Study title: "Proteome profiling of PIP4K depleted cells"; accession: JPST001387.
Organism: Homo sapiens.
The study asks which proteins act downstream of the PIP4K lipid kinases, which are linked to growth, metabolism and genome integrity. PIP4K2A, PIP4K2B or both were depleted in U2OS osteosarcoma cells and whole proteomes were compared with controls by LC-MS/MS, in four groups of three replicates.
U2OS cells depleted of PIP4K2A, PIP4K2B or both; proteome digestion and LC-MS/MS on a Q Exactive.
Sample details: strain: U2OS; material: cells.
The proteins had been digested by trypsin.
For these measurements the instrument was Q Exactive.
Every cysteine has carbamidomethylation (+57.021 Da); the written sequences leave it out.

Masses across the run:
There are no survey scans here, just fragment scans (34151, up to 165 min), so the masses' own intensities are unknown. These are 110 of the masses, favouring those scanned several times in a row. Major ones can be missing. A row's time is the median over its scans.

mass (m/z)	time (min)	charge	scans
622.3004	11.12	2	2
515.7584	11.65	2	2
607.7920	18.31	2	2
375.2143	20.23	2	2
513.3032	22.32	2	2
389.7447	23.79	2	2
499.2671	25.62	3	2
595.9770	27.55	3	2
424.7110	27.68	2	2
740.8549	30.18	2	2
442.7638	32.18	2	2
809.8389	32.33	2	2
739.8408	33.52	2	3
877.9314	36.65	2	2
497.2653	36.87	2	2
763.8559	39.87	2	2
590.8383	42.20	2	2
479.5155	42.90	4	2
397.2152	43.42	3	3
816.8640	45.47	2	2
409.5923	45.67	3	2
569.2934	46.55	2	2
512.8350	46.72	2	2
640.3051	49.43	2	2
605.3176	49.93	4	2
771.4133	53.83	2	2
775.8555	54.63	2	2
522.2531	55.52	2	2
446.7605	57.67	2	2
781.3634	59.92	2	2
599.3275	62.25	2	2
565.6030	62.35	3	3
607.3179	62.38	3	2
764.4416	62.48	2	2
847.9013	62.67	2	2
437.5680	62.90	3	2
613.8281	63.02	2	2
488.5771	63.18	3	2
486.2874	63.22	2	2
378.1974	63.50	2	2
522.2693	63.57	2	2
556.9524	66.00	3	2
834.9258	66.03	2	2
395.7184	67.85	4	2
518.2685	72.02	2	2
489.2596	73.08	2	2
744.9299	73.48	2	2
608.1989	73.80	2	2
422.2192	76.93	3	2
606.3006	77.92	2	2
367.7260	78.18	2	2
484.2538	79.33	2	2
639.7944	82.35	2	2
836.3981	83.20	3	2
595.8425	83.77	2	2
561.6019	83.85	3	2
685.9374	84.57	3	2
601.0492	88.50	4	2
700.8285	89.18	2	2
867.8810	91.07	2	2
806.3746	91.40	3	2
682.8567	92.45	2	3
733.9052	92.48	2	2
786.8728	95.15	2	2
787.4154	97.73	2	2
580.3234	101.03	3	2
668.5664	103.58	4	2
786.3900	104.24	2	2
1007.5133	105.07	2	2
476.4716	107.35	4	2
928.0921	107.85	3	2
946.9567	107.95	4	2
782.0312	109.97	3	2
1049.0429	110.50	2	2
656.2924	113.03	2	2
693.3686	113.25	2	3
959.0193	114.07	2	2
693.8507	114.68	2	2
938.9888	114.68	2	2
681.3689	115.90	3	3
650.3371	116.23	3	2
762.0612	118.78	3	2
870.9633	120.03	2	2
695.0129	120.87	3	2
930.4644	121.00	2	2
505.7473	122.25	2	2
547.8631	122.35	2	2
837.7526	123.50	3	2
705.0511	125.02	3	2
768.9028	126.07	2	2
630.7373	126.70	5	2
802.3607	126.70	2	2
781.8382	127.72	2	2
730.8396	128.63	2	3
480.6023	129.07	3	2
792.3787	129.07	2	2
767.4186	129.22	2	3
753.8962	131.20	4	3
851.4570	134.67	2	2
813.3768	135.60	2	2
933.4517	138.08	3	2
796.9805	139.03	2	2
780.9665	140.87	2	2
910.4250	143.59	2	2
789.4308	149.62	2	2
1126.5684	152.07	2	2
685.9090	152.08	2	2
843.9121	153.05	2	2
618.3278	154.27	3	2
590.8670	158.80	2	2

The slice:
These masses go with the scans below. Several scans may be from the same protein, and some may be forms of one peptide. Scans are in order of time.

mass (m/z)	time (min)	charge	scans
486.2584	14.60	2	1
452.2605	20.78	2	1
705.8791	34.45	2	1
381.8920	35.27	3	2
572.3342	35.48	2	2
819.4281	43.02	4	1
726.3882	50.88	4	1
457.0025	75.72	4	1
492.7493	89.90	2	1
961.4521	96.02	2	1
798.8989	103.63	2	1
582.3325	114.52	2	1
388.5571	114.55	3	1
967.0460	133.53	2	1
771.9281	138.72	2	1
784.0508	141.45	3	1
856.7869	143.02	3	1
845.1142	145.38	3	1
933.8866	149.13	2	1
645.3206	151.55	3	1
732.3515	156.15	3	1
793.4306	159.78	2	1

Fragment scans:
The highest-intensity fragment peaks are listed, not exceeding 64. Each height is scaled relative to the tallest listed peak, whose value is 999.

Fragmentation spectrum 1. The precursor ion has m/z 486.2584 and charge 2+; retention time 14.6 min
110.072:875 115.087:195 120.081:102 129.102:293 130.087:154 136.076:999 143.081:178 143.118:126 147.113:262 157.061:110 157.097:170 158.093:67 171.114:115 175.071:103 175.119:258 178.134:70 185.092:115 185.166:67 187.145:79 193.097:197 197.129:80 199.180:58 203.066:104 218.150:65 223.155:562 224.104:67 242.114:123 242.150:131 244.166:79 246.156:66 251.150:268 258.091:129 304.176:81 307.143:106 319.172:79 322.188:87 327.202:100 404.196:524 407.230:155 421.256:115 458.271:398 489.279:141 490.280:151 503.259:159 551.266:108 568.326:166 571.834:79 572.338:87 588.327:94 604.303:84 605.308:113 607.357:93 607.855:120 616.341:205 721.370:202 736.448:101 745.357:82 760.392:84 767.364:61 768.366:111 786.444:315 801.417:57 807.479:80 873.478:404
Assignment: HIAVFPCK
Confidence: confident, 99%
Lower-ranked matches: -
Protein: Eukaryotic translation initiation factor 5B (EIF5B, O60841)
Matched peaks: 110.07 imm(H), 223.16 a_2, 404.20 y_3, 129.10 y_1-H2O, 251.15 b_2, 147.11 y_1, 721.37 y_6, 568.33 b_5, 130.09 y_1-NH3, 421.26 b_4, 551.27 y_4, 307.14 y_2, 120.08 imm(F), 322.19 b_3, 304.18 b_3-H2O

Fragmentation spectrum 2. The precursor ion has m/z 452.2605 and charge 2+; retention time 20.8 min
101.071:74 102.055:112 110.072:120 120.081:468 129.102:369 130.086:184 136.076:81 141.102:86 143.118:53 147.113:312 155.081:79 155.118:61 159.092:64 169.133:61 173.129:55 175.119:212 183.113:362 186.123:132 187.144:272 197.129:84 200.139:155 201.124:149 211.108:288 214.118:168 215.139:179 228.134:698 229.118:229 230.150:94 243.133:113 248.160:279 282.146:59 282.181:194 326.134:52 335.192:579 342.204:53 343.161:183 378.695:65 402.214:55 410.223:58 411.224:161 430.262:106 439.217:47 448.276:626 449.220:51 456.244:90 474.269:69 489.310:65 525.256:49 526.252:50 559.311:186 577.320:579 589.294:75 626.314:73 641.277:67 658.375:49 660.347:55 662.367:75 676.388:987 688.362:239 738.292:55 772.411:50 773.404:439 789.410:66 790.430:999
Assignment: INVELSTK
Confidence: confident, 99%
Lower-ranked matches: -
Protein: RNA-binding protein 14 (RBM14, Q96PK6)
Matched peaks: 790.43 y_7, 676.39 y_6, 228.13 b_2, 448.28 y_4, 577.32 y_5, 335.19 y_3, 773.40 y_7-NH3, 129.10 y_1-H2O, 183.11 internal-LS-H2O, 147.11 y_1, 211.11 b_2-NH3, 248.16 y_2, 229.12 internal-VE, 559.31 y_5-H2O, 130.09 y_1-NH3, 343.16 internal-NVE, 215.14 internal-EL-CO, 214.12 internal-NV, 200.14 a_2, 201.12 internal-LS, 186.12 internal-NV-CO, 243.13 internal-EL, 102.06 imm(E), 430.26 y_4-H2O, 230.15 y_2-H2O, 456.24 b_4, 173.13 internal-LS-CO, 342.20 internal-VEL, 658.38 y_6-H2O, 439.22 b_4-NH3

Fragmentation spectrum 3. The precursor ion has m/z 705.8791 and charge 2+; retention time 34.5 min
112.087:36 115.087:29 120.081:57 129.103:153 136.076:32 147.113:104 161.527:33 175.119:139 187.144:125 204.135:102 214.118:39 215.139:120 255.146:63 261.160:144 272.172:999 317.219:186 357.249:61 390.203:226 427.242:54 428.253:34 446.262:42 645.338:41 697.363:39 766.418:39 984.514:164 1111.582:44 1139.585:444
Assignment: VNGRPLEMIEPR
Confidence: fairly confident, 90%
Lower-ranked matches: -
Protein: Small ribosomal subunit protein uS9 (RPS16, P62249)
Matched peaks: 272.17 y_2, 1139.59 b_10, 984.51 y_8, 175.12 y_1, 255.15 y_2-NH3, 427.24 b_4, 645.34 y_5, 214.12 b_2, 697.36 precursor-NH3^2+, 766.42 b_7, 112.09 imm(R-NH3)

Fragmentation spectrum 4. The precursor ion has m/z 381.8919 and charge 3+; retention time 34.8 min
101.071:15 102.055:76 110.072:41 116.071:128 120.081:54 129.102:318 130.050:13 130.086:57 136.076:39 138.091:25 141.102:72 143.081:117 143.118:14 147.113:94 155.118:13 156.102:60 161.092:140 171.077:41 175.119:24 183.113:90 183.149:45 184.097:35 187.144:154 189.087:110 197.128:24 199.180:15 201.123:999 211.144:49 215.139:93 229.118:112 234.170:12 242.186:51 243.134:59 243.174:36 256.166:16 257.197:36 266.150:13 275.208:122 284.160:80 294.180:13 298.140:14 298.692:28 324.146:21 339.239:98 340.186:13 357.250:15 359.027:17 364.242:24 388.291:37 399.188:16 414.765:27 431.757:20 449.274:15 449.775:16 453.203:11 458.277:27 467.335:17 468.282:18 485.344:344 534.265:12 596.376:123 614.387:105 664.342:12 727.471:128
Assignment: DLSTIEPLKK
Confidence: tentative, 50%
Lower-ranked matches: DISTLEPLKK [tentative, 50%]
The sequence fits with Ile and with Leu.
Protein: Acidic leucine-rich nuclear phosphoprotein 32 family member A (ANP32A, P39687) (or a close relative)
Matched peaks under the best match: 201.12 a_2, 485.34 y_4, 129.10 y_1-H2O, 187.14 internal-TI-CO, 161.09 internal-ST-CO, 727.47 y_6, 596.38 y_5-H2O, 275.21 y_2, 229.12 b_2, 189.09 internal-ST, 614.39 y_5, 339.24 internal-PLK, 147.11 y_1, 215.14 internal-TI, 102.06 imm(E), 243.13 internal-IE, 130.09 y_1-NH3, 242.19 internal-LK, 211.14 internal-PL, 183.15 internal-PL-CO, 171.08 internal-ST-H2O, 388.29 y_3, 243.17 y_4^2+, 257.20 y_2-H2O, 298.69 y_5-H2O^2+, 458.28 y_8^2+, 414.77 y_7^2+, 197.13 internal-TI-H2O, 364.24 y_6^2+, 468.28 internal-EPLK, 467.34 y_4-H2O, 399.19 b_4-H2O, 449.78 y_8-H2O^2+ 13C, 449.27 y_8-H2O^2+, 298.14 b_3-H2O, 340.19 internal-IEP

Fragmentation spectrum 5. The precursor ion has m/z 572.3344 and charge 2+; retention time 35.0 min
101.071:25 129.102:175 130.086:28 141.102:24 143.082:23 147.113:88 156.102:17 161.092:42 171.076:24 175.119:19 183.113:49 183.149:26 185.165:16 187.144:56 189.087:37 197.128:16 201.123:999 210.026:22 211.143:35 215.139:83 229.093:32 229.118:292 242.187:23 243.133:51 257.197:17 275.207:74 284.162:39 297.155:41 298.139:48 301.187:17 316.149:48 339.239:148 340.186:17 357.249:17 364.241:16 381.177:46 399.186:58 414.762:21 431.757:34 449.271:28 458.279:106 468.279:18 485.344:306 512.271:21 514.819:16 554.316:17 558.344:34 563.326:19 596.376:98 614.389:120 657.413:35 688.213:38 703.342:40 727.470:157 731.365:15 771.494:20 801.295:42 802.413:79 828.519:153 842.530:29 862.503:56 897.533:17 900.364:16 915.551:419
Assignment: DLSTIEPLKK
Confidence: tentative, 50%
Lower-ranked matches: DISTLEPLKK [tentative, 50%]
The sequence fits with Ile and with Leu.
Protein: Acidic leucine-rich nuclear phosphoprotein 32 family member A (ANP32A, P39687) (or a close relative)
Matched peaks under the best match: 201.12 a_2, 915.55 y_8, 485.34 y_4, 229.12 b_2, 129.10 y_1-H2O, 727.47 y_6, 828.52 y_7, 339.24 internal-PLK, 614.39 y_5, 458.28 y_8^2+, 596.38 y_5-H2O, 147.11 y_1, 215.14 internal-TI, 275.21 y_2, 399.19 b_4-H2O, 187.14 internal-TI-CO, 243.13 internal-IE, 298.14 b_3-H2O, 316.15 b_3, 161.09 internal-ST-CO, 189.09 internal-ST, 211.14 internal-PL, 130.09 y_1-NH3, 449.27 y_8-H2O^2+, 183.15 internal-PL-CO, 171.08 internal-ST-H2O, 242.19 internal-LK, 414.76 y_7^2+, 512.27 b_5-H2O, 563.33 precursor-H2O^2+, 468.28 internal-EPLK, 257.20 y_2-H2O, 340.19 internal-IEP, 897.53 y_8-H2O, 197.13 internal-TI-H2O, 514.82 y_9^2+, 364.24 y_6^2+

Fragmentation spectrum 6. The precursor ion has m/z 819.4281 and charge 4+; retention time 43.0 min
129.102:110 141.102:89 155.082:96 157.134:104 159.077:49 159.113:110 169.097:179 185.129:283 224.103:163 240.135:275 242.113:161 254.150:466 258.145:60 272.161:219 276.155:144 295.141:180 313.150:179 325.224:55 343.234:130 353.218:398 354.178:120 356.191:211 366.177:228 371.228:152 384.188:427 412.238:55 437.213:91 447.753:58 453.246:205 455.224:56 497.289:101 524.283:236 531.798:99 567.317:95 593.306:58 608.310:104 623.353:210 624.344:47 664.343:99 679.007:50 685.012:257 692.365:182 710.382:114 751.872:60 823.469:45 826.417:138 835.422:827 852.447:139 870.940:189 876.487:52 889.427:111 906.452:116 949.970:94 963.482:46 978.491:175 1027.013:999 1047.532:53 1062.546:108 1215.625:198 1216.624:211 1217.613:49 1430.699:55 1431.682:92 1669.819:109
Assignment: LASVPAGGAVAVSAAPGSAAPAAGSAPAAAEEKKDEK
Confidence: fairly confident, 90%
Lower-ranked matches: -
Protein: Large ribosomal subunit protein P2 (RPLP2, P05387)
Matched peaks: 1027.01 y_22^2+, 835.42 y_17^2+, 254.15 b_3-H2O, 384.19 internal-PGSAA, 353.22 b_4-H2O, 185.13 b_2, 240.14 internal-AAP, 685.01 y_22^3+, 272.16 b_3, 1216.62 y_11 13C, 453.25 internal-PAGGAV, 1215.63 y_11, 870.94 y_18^2+, 169.10 internal-PA, 313.15 internal-APGS, 978.49 y_21^2+, 224.10 internal-PGS-H2O, 242.11 internal-PGS, 371.23 b_4, 276.16 y_2, 826.42 y_17-H2O^2+, 343.23 a_4, 354.18 internal-PAGGA, 906.45 y_19^2+, 129.10 y_1-H2O, 1669.82 y_17, 1062.55 y_23^2+, 608.31 y_11^2+, 157.13 a_2, 155.08 internal-PG, 949.97 y_20^2+, 141.10 internal-PA-CO, 258.15 y_2-H2O, 455.22 internal-PAAGSA, 1430.70 y_14, 1047.53 y_9, 876.49 b_11-H2O, 1217.61 y_27-H2O^2+, 159.08 internal-AS, 823.47 b_10

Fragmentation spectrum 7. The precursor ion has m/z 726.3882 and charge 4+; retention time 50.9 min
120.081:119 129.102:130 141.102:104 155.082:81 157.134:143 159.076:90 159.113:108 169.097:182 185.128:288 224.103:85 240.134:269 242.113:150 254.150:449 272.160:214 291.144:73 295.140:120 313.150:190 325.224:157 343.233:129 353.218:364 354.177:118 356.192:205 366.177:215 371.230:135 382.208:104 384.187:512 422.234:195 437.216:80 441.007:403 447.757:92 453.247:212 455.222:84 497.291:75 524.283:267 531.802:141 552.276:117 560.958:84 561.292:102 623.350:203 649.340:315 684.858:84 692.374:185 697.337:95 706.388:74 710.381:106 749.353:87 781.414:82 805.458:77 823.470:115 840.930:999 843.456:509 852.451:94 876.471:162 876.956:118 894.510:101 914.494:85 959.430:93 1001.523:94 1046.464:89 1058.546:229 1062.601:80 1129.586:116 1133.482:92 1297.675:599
Relative to scan 6, this peptide measures about 372.16 Da lighter. Shared peaks include that scan's b_2, b_3, b_4 and b_10. Moved by the same mass, divided by the ion's charge: that scan's y_11 to 843.46 (y_8 here), y_11^2+ to 422.23 (y_8^2+ here), y_14 to 1058.55 (y_11 here), y_17 to 1297.68 (y_14 here), y_17^2+ to 649.34 (y_14^2+ here).
Assignment: LASVPAGGAVAVSAAPGSAAPAAGSAPAAAEEKK
Confidence: fairly confident, 90%
Lower-ranked matches: -
Protein: Large ribosomal subunit protein P2 (RPLP2, P05387)
Matched peaks: 840.93 y_19^2+, 1297.68 y_14, 384.19 internal-PGSAA, 843.46 y_8, 254.15 b_3-H2O, 353.22 b_4-H2O, 649.34 y_14^2+, 185.13 b_2, 240.13 internal-AAP, 1058.55 y_11, 272.16 b_3, 453.25 internal-PAGGAV, 422.23 y_8^2+, 313.15 internal-APGS, 169.10 internal-PA, 242.11 internal-PGS, 157.13 a_2, 371.23 b_4, 129.10 y_1-H2O, 343.23 a_4, 354.18 internal-PAGGA, 1129.59 y_12, 823.47 b_10, 141.10 internal-PA-CO, 561.29 y_19^3+ 13C, 894.51 b_11, 1001.52 y_10, 159.08 internal-AS, 224.10 internal-PGS-H2O, 914.49 y_9, 684.86 y_15^2+, 455.22 internal-PAAGSA, 560.96 y_19^3+, 155.08 internal-PG, 1062.60 b_13-H2O, 805.46 b_10-H2O, 706.39 b_9-H2O

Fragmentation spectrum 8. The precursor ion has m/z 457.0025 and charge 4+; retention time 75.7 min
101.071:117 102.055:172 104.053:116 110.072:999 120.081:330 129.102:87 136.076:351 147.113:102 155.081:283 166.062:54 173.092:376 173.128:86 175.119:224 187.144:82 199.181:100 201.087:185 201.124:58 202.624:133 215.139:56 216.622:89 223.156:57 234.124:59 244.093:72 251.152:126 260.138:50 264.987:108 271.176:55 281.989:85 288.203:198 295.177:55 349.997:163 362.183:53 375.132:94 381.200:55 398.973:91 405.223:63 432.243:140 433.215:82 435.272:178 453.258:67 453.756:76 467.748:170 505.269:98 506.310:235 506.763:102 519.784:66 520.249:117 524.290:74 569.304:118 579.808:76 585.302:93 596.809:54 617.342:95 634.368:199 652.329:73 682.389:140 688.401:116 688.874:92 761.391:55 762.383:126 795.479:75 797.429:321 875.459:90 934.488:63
Assignment: LLTKAEMDQILHGLDK
Confidence: fairly confident, 90%
Lower-ranked matches: -
Protein: Argininosuccinate lyase (ASL, P04424)
Matched peaks: 110.07 imm(H), 102.06 imm(E), 432.24 y_4, 682.39 y_6, 569.30 y_5, 101.07 imm(Q), 104.05 imm(M), 506.76 b_9-H2O^2+, 147.11 y_1, 199.18 a_2, 375.13 internal-MDQ, 585.30 y_10^2+, 688.87 b_12-NH3^2+, 129.10 y_1-H2O, 453.76 y_8-NH3^2+, 795.48 y_7, 453.26 y_8-H2O^2+, 519.78 y_9^2+

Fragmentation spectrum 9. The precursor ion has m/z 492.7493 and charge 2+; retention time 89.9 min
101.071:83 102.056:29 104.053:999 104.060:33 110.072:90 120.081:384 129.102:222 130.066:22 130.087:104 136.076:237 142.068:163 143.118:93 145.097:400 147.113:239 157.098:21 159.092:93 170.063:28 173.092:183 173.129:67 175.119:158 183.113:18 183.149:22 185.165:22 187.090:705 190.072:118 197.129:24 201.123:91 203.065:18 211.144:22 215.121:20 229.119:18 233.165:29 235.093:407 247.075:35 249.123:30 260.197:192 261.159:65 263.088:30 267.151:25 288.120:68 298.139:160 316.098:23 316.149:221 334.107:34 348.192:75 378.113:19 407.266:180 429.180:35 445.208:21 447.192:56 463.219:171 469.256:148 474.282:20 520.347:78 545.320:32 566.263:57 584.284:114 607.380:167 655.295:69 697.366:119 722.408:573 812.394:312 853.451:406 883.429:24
Assignment: MMDSLFLK
Confidence: confident, 99%
Lower-ranked matches: -
Protein: U3 small nucleolar ribonucleoprotein protein MPP10 (MPHOSPH10, O00566)
Matched peaks: 104.05 imm(M), 722.41 y_6, 235.09 a_2, 853.45 y_7, 120.08 imm(F), 147.11 y_1, 129.10 y_1-H2O, 316.15 internal-DSL, 260.20 y_2, 407.27 y_3, 463.22 internal-DSLF, 607.38 y_5, 298.14 internal-DSL-H2O, 130.09 y_1-NH3, 201.12 internal-SL, 520.35 y_4, 348.19 internal-SLF, 173.13 internal-SL-CO, 261.16 internal-LF, 447.19 internal-MDSL, 247.08 internal-MD, 334.11 internal-MDS, 263.09 b_2, 233.17 internal-LF-CO, 316.10 internal-MDS-H2O, 378.11 b_3, 203.07 internal-DS, 183.11 internal-SL-H2O

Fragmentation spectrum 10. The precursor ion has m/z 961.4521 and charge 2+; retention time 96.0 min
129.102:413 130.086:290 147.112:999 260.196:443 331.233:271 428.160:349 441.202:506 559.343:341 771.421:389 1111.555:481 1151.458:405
Assignment: [+42.0106]-MNGTLDHPDQPDLDAIK
Confidence: fairly confident, 90%
Lower-ranked matches: -
Protein: CUGBP Elav-like family member 1 (CELF1, Q92879)
Matched peaks: 147.11 y_1, 1111.56 y_10, 260.20 y_2, 129.10 y_1-H2O, 1151.46 b_10, 771.42 y_7, 428.16 b_4-H2O, 559.34 y_5, 130.09 y_1-NH3, 331.23 y_3

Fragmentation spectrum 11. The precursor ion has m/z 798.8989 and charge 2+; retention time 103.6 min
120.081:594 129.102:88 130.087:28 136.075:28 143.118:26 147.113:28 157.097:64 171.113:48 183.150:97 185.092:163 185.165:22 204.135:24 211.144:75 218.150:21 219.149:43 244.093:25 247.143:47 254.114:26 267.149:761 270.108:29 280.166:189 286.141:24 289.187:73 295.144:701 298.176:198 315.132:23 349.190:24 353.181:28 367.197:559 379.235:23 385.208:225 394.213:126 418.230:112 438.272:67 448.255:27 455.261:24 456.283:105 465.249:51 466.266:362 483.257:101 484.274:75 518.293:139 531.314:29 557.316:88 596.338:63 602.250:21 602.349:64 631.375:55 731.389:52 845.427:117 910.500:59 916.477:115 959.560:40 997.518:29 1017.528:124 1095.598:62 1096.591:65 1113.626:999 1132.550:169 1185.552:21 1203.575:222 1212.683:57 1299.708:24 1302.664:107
Assignment: FFVADTANEALEAAK
Confidence: confident, 99%
Lower-ranked matches: -
Protein: Succinate--CoA ligase [GDP-forming] subunit beta, mitochondrial (SUCLG2, Q96I99)
Matched peaks: 267.15 a_2, 295.14 b_2, 120.08 imm(F), 1203.58 y_12, 1132.55 y_11, 394.21 b_3, 1017.53 y_10, 845.43 y_8, 916.48 y_9, 418.23 y_4, 1302.66 y_13, 129.10 y_1-H2O, 289.19 y_3, 602.35 y_6, 731.39 y_7, 465.25 b_4, 171.11 internal-VA, 247.14 internal-FV, 219.15 internal-FV-CO, 531.31 y_5, 147.11 y_1, 130.09 y_1-NH3, 143.12 internal-VA-CO, 244.09 internal-NE, 286.14 internal-VAD, 315.13 internal-ANE, 218.15 y_2
Likely co-fragmented peptide: SPISVPGGSALISNLGK (2+), giving 185.09 b_2, 204.14 y_2, 298.18 b_3, 385.21 b_4, 484.27 b_5, 518.29 y_5, 631.38 y_6, 1113.63 y_12

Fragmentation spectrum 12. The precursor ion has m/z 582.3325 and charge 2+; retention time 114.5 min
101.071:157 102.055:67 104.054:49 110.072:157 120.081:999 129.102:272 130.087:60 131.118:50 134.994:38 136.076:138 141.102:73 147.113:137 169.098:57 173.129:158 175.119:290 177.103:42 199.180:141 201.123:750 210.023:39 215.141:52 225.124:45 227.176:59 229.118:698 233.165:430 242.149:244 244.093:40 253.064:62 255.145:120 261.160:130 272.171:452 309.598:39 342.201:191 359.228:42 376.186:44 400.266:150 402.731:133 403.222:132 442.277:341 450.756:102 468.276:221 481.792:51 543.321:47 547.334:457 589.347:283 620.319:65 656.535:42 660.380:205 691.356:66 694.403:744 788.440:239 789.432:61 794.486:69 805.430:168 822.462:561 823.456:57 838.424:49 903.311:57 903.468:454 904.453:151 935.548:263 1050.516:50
Assignment: DLLQFFKPR
Confidence: confident, 99%
Lower-ranked matches: -
Protein: Ubiquitin carboxyl-terminal hydrolase 7 (USP7, Q93009)
Matched peaks: 120.08 imm(F), 201.12 a_2, 694.40 y_5, 229.12 b_2, 822.46 y_6, 547.33 y_4, 272.17 y_2, 175.12 y_1, 935.55 y_7, 242.15 internal-LQ, 468.28 y_7^2+, 342.20 b_3, 805.43 y_6-NH3, 101.07 imm(Q), 400.27 y_3, 199.18 internal-LL-CO, 403.22 y_6-NH3^2+, 255.15 y_2-NH3, 227.18 internal-LL

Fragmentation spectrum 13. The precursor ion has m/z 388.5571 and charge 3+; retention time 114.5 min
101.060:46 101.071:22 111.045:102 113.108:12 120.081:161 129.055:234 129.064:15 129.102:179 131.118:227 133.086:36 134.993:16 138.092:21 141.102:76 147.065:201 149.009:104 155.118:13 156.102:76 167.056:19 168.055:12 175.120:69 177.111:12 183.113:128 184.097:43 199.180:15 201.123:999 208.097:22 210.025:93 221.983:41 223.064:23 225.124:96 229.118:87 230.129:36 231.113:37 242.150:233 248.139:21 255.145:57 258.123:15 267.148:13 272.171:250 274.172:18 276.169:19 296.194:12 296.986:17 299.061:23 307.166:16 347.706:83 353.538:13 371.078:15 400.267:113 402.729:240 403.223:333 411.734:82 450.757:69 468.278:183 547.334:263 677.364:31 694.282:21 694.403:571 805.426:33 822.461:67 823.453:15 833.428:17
Same neutral mass as scan 12, in a different charge state and at about the same time. Recurring here: scan 12's b_2, y_1, y_2, y_3, y_4, y_5, y_6 and y_7^2+.
Assignment: DLLQFFKPR
Confidence: confident, 99%
Lower-ranked matches: -
Protein: Ubiquitin carboxyl-terminal hydrolase 7 (USP7, Q93009)
Matched peaks: 201.12 a_2, 694.40 y_5, 403.22 y_6-NH3^2+, 547.33 y_4, 272.17 y_2, 242.15 internal-LQ, 468.28 y_7^2+, 120.08 imm(F), 400.27 y_3, 229.12 b_2, 347.71 y_5^2+, 411.73 y_6^2+, 175.12 y_1, 822.46 y_6, 255.15 y_2-NH3, 805.43 y_6-NH3, 101.07 imm(Q), 276.17 internal-FK, 274.17 y_4^2+

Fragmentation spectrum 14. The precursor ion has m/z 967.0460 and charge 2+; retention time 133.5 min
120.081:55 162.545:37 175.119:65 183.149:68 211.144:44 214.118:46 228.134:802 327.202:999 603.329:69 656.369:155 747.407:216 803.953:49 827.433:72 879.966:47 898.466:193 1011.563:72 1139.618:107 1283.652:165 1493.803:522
Assignment: INVLPLGSGAIAGNPLGVDR
Confidence: confident, 99%
Lower-ranked matches: -
Protein: Argininosuccinate lyase (ASL, P04424)
Matched peaks: 327.20 b_3, 228.13 b_2, 1493.80 y_16, 747.41 y_16^2+, 898.47 y_9, 1283.65 y_14, 656.37 y_6, 1139.62 y_12, 1011.56 y_10, 827.43 y_8, 183.15 internal-LP-CO, 175.12 y_1, 803.95 y_17^2+, 214.12 internal-NV, 211.14 internal-LP

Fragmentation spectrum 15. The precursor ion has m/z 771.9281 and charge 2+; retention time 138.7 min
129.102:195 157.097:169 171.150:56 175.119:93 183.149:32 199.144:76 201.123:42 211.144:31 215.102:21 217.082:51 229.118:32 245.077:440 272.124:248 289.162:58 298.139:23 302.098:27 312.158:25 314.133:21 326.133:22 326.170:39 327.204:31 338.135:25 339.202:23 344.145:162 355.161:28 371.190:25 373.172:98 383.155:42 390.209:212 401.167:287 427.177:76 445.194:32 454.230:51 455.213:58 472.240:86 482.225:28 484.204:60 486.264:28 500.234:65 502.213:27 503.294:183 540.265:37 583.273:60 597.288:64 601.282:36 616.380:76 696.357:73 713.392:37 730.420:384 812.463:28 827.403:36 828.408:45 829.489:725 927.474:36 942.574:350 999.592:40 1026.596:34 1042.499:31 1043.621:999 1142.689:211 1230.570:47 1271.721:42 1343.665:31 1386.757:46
Assignment: GVDEVTIVNILTNR
Confidence: confident, 99%
Lower-ranked matches: -
Protein: Annexin A2 (ANXA2, P07355)
Matched peaks: 1043.62 y_9, 829.49 y_7, 245.08 internal-DE, 730.42 y_6, 942.57 y_8, 401.17 b_4, 272.12 b_3, 390.21 y_3, 1142.69 y_10, 129.10 a_2, 503.29 y_4, 157.10 b_2, 344.15 internal-VDE, 373.17 a_4, 175.12 y_1, 472.24 a_5, 616.38 y_5, 696.36 b_7-H2O, 500.23 b_5, 583.27 b_6-H2O, 289.16 y_2, 217.08 internal-DE-CO, 1386.76 y_12, 383.16 b_4-H2O, 201.12 internal-VT, 1271.72 y_11, 713.39 y_6-NH3, 601.28 b_6, 927.47 b_9, 1026.60 y_9-NH3, 445.19 internal-DEVT, 229.12 internal-EV, 327.20 internal-IVN, 812.46 y_7-NH3, 486.26 y_4-NH3, 482.23 b_5-H2O, 326.13 internal-VDE-H2O, 215.10 internal-VD

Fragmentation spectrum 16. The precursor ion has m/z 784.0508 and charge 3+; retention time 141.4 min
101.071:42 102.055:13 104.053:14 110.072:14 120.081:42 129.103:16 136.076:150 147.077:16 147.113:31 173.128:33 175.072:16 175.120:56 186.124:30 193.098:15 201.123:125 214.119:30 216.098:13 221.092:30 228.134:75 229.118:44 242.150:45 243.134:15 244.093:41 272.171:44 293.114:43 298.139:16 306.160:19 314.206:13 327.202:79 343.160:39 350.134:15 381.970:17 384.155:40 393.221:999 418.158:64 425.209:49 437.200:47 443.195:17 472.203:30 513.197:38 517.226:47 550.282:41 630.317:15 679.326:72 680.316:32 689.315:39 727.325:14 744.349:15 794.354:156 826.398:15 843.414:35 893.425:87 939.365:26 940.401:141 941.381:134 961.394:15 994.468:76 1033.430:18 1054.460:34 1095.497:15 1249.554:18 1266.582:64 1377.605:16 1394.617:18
Assignment: SSNEVLNVIQGNTTVDELMMR
Confidence: confident, 99%
Lower-ranked matches: -
Protein: FAS-associated factor 1 (FAF1, Q9UNN5)
Matched peaks: 794.35 y_6, 893.43 y_7, 327.20 internal-VLN, 994.47 y_8, 679.33 y_5, 418.16 b_4, 1266.58 y_11, 175.12 y_1, 437.20 y_3, 517.23 b_5, 101.07 imm(Q), 550.28 y_4, 689.32 y_12-NH3^2+, 343.16 internal-NEV, 843.41 b_8, 306.16 y_2, 1394.62 y_12, 1249.55 y_11-NH3, 175.07 b_2, 1377.61 y_12-NH3, 147.08 a_2, 1095.50 y_9, 826.40 b_8-NH3, 630.32 b_6, 744.35 b_7, 104.05 imm(M), 727.33 b_7-NH3, 102.06 imm(E)

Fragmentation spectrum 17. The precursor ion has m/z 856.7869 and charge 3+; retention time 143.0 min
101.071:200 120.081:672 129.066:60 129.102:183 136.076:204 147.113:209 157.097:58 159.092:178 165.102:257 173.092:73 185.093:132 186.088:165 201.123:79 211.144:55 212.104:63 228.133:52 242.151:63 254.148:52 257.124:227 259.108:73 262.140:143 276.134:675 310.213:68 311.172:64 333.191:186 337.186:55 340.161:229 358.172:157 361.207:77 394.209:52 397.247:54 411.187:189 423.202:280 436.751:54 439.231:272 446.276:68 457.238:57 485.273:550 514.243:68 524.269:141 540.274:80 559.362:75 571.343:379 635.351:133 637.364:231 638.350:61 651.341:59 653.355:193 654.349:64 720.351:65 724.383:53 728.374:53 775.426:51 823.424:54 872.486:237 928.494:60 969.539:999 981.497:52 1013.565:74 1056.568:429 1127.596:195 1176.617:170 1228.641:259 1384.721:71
Assignment: AGQTVTIWAANAGVTASPPTDLIWK
Confidence: confident, 99%
Lower-ranked matches: -
Protein: Lamin-B1 (LMNB1, P20700)
Matched peaks: 969.54 y_8, 485.27 y_8^2+, 1056.57 y_9, 439.23 b_5-H2O, 1228.64 y_11, 872.49 y_7, 340.16 b_4-H2O, 257.12 b_3, 147.11 y_1, 101.07 a_2, 1127.60 y_10, 653.36 b_7-H2O, 411.19 internal-PPTD, 333.19 y_2, 129.10 y_1-H2O, 159.09 imm(W), 186.09 internal-GQ, 358.17 b_4, 524.27 internal-PPTDL, 185.09 internal-SP, 540.27 b_6-H2O, 201.12 internal-TV, 559.36 y_4, 173.09 internal-TA, 446.28 y_3, 654.35 b_7-NH3, 928.49 b_9, 129.07 b_2, 157.10 internal-GV, 457.24 b_5, 436.75 y_7^2+, 228.13 internal-AGV, 775.43 y_6

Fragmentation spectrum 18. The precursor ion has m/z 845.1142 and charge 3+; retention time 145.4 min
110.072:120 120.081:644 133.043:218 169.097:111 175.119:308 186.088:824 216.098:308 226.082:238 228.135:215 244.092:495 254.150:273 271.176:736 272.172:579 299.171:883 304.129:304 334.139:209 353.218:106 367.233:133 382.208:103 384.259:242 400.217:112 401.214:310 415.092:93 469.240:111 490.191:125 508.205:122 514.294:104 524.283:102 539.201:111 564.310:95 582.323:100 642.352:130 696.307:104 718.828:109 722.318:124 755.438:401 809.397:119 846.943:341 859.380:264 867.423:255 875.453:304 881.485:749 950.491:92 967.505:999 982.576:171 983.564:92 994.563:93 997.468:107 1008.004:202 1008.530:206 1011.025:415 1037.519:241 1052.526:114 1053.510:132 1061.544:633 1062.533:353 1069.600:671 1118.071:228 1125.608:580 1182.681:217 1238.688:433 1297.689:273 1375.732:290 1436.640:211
Assignment: GGALLTSPSGPGYHIMLPFITTFR
Confidence: confident, 99%
Lower-ranked matches: -
Protein: Erlin-1 (ERLIN1, O75477)
Matched peaks: 967.51 y_17^2+, 299.17 b_4, 186.09 b_3, 881.49 y_7, 271.18 a_4, 120.08 imm(F), 1061.54 y_19^2+, 1125.61 y_9, 1238.69 y_10, 1011.03 y_18^2+, 846.94 y_14^2+, 175.12 y_1, 875.45 b_18^2+, 1375.73 y_11, 1118.07 y_20^2+, 110.07 imm(H), 1052.53 y_19-H2O^2+, 524.28 y_4, 582.32 b_7-H2O, 994.56 y_8

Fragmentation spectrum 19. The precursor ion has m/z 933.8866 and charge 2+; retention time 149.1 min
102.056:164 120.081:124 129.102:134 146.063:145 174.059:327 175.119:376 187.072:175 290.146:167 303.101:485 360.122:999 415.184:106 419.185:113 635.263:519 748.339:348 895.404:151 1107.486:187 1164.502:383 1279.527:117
Assignment: [+42.0106]-MEGLDDGPDFLSEEDR
Confidence: confident, 99%
Lower-ranked matches: -
Protein: Sorting nexin-6 (SNX6, Q9UNH7)
Matched peaks: 360.12 b_3, 635.26 y_5, 303.10 b_2, 1164.50 y_10, 175.12 y_1, 748.34 y_6, 174.06 b_1, 1107.49 y_9, 187.07 internal-EG, 290.15 y_2, 102.06 imm(E), 895.40 y_7, 146.06 a_1, 120.08 imm(F), 1279.53 y_11, 419.19 y_3, 415.18 internal-EGLD

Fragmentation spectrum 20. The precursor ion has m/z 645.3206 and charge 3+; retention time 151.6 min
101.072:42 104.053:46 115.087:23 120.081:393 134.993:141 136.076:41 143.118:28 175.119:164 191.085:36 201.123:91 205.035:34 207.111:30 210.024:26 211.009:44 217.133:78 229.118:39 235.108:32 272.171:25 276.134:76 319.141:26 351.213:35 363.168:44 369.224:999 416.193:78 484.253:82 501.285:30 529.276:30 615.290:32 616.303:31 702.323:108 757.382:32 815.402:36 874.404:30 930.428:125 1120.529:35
Assignment: GAFSPFGNIIDLSMDPPR
Confidence: confident, 99%
Lower-ranked matches: -
Protein: Negative elongation factor E (NELFE, P18615)
Matched peaks: 369.22 y_3, 120.08 imm(F), 175.12 y_1, 930.43 y_8, 702.32 y_6, 201.12 internal-LS, 484.25 y_4, 416.19 internal-PFGN, 276.13 b_3, 104.05 imm(M), 363.17 b_4, 101.07 a_2, 229.12 internal-ID, 815.40 y_7, 351.21 y_3-H2O, 615.29 y_5, 235.11 internal-FS, 207.11 internal-FS-CO, 529.28 internal-PFGNI, 874.40 b_9-NH3, 319.14 internal-FGN, 272.17 y_2

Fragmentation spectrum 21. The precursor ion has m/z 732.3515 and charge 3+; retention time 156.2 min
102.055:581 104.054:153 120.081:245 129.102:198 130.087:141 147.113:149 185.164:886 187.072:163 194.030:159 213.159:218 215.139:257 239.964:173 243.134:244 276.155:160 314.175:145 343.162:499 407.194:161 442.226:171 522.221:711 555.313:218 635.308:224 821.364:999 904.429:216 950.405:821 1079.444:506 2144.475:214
Assignment: VINDLFSDVLEEGELDMEK
Confidence: confident, 99%
Lower-ranked matches: -
Protein: Anillin (ANLN, Q9NQW6)
Matched peaks: 821.36 y_7, 185.16 a_2, 950.41 y_8, 522.22 y_4, 102.06 imm(E), 1079.44 y_9, 343.16 internal-IND, 215.14 internal-LE-CO, 120.08 imm(F), 243.13 internal-LE, 635.31 y_5, 213.16 b_2, 555.31 b_5, 904.43 b_8, 129.10 y_1-H2O, 442.23 b_4, 187.07 internal-EG, 407.19 y_3, 276.16 y_2, 104.05 imm(M), 147.11 y_1, 130.09 y_1-NH3

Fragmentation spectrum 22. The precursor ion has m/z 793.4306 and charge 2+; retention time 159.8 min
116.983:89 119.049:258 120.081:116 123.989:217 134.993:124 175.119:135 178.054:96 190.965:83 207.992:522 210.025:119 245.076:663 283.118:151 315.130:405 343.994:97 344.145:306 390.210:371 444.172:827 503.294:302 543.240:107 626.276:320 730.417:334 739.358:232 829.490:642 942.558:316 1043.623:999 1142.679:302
Against scan 15, the neutral mass is about 43.01 Da heavier. The peaks in common include that scan's y_1, y_3, y_4, y_6, y_7, y_9 and y_10. Moved by the same mass: that scan's b_3 to 315.13, b_4 to 444.17, b_5 to 543.24.
Assignment: [+43.0058]-GVDEVTIVNILTNR
Confidence: fairly confident, 85%
Lower-ranked matches: -
Protein: Annexin A2 (ANXA2, P07355)
Matched peaks: 1043.62 y_9, 444.17 b_4, 245.08 internal-DE, 829.49 y_7, 315.13 b_3, 390.21 y_3, 730.42 y_6, 626.28 b_6-H2O, 344.15 internal-VDE, 1142.68 y_10, 503.29 y_4, 739.36 b_7-H2O, 175.12 y_1, 543.24 b_5

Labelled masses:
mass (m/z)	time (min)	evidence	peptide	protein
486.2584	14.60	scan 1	HIAVFPCK	EIF5B
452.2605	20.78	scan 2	INVELSTK	RBM14
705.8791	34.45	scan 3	VNGRPLEMIEPR	RPS16
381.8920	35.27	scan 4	DLSTIEPLKK (I or L uncertain)	ANP32A (or a close relative)
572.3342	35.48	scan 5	DLSTIEPLKK (I or L uncertain)	ANP32A (or a close relative)
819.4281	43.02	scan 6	LASVPAGGAVAVSAAPGSAAPAAGSAPAAAEEKKDEK	RPLP2
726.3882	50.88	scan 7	LASVPAGGAVAVSAAPGSAAPAAGSAPAAAEEKK	RPLP2
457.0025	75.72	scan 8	LLTKAEMDQILHGLDK	ASL
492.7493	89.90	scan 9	MMDSLFLK	MPHOSPH10
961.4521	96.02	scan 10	[+42.0106]-MNGTLDHPDQPDLDAIK	CELF1
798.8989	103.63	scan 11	FFVADTANEALEAAK	SUCLG2
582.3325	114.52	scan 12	DLLQFFKPR	USP7
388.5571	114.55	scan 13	DLLQFFKPR	USP7
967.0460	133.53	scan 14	INVLPLGSGAIAGNPLGVDR	ASL
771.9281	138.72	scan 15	GVDEVTIVNILTNR	ANXA2
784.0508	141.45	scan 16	SSNEVLNVIQGNTTVDELMMR	FAF1
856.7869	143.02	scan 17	AGQTVTIWAANAGVTASPPTDLIWK	LMNB1
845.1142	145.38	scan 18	GGALLTSPSGPGYHIMLPFITTFR	ERLIN1
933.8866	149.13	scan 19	[+42.0106]-MEGLDDGPDFLSEEDR	SNX6
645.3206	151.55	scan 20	GAFSPFGNIIDLSMDPPR	NELFE
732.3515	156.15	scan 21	VINDLFSDVLEEGELDMEK	ANLN
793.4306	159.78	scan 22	[+43.0058]-GVDEVTIVNILTNR	ANXA2

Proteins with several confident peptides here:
- Scans 6 and 7: 2 peptides of Large ribosomal subunit protein P2 (RPLP2, P05387). These scans cover residues 62-98 of its 115 residues.
- Scans 8 and 14: 2 peptides of Argininosuccinate lyase (ASL, P04424). These scans cover residues 54-69 and 194-213 of its 464 residues.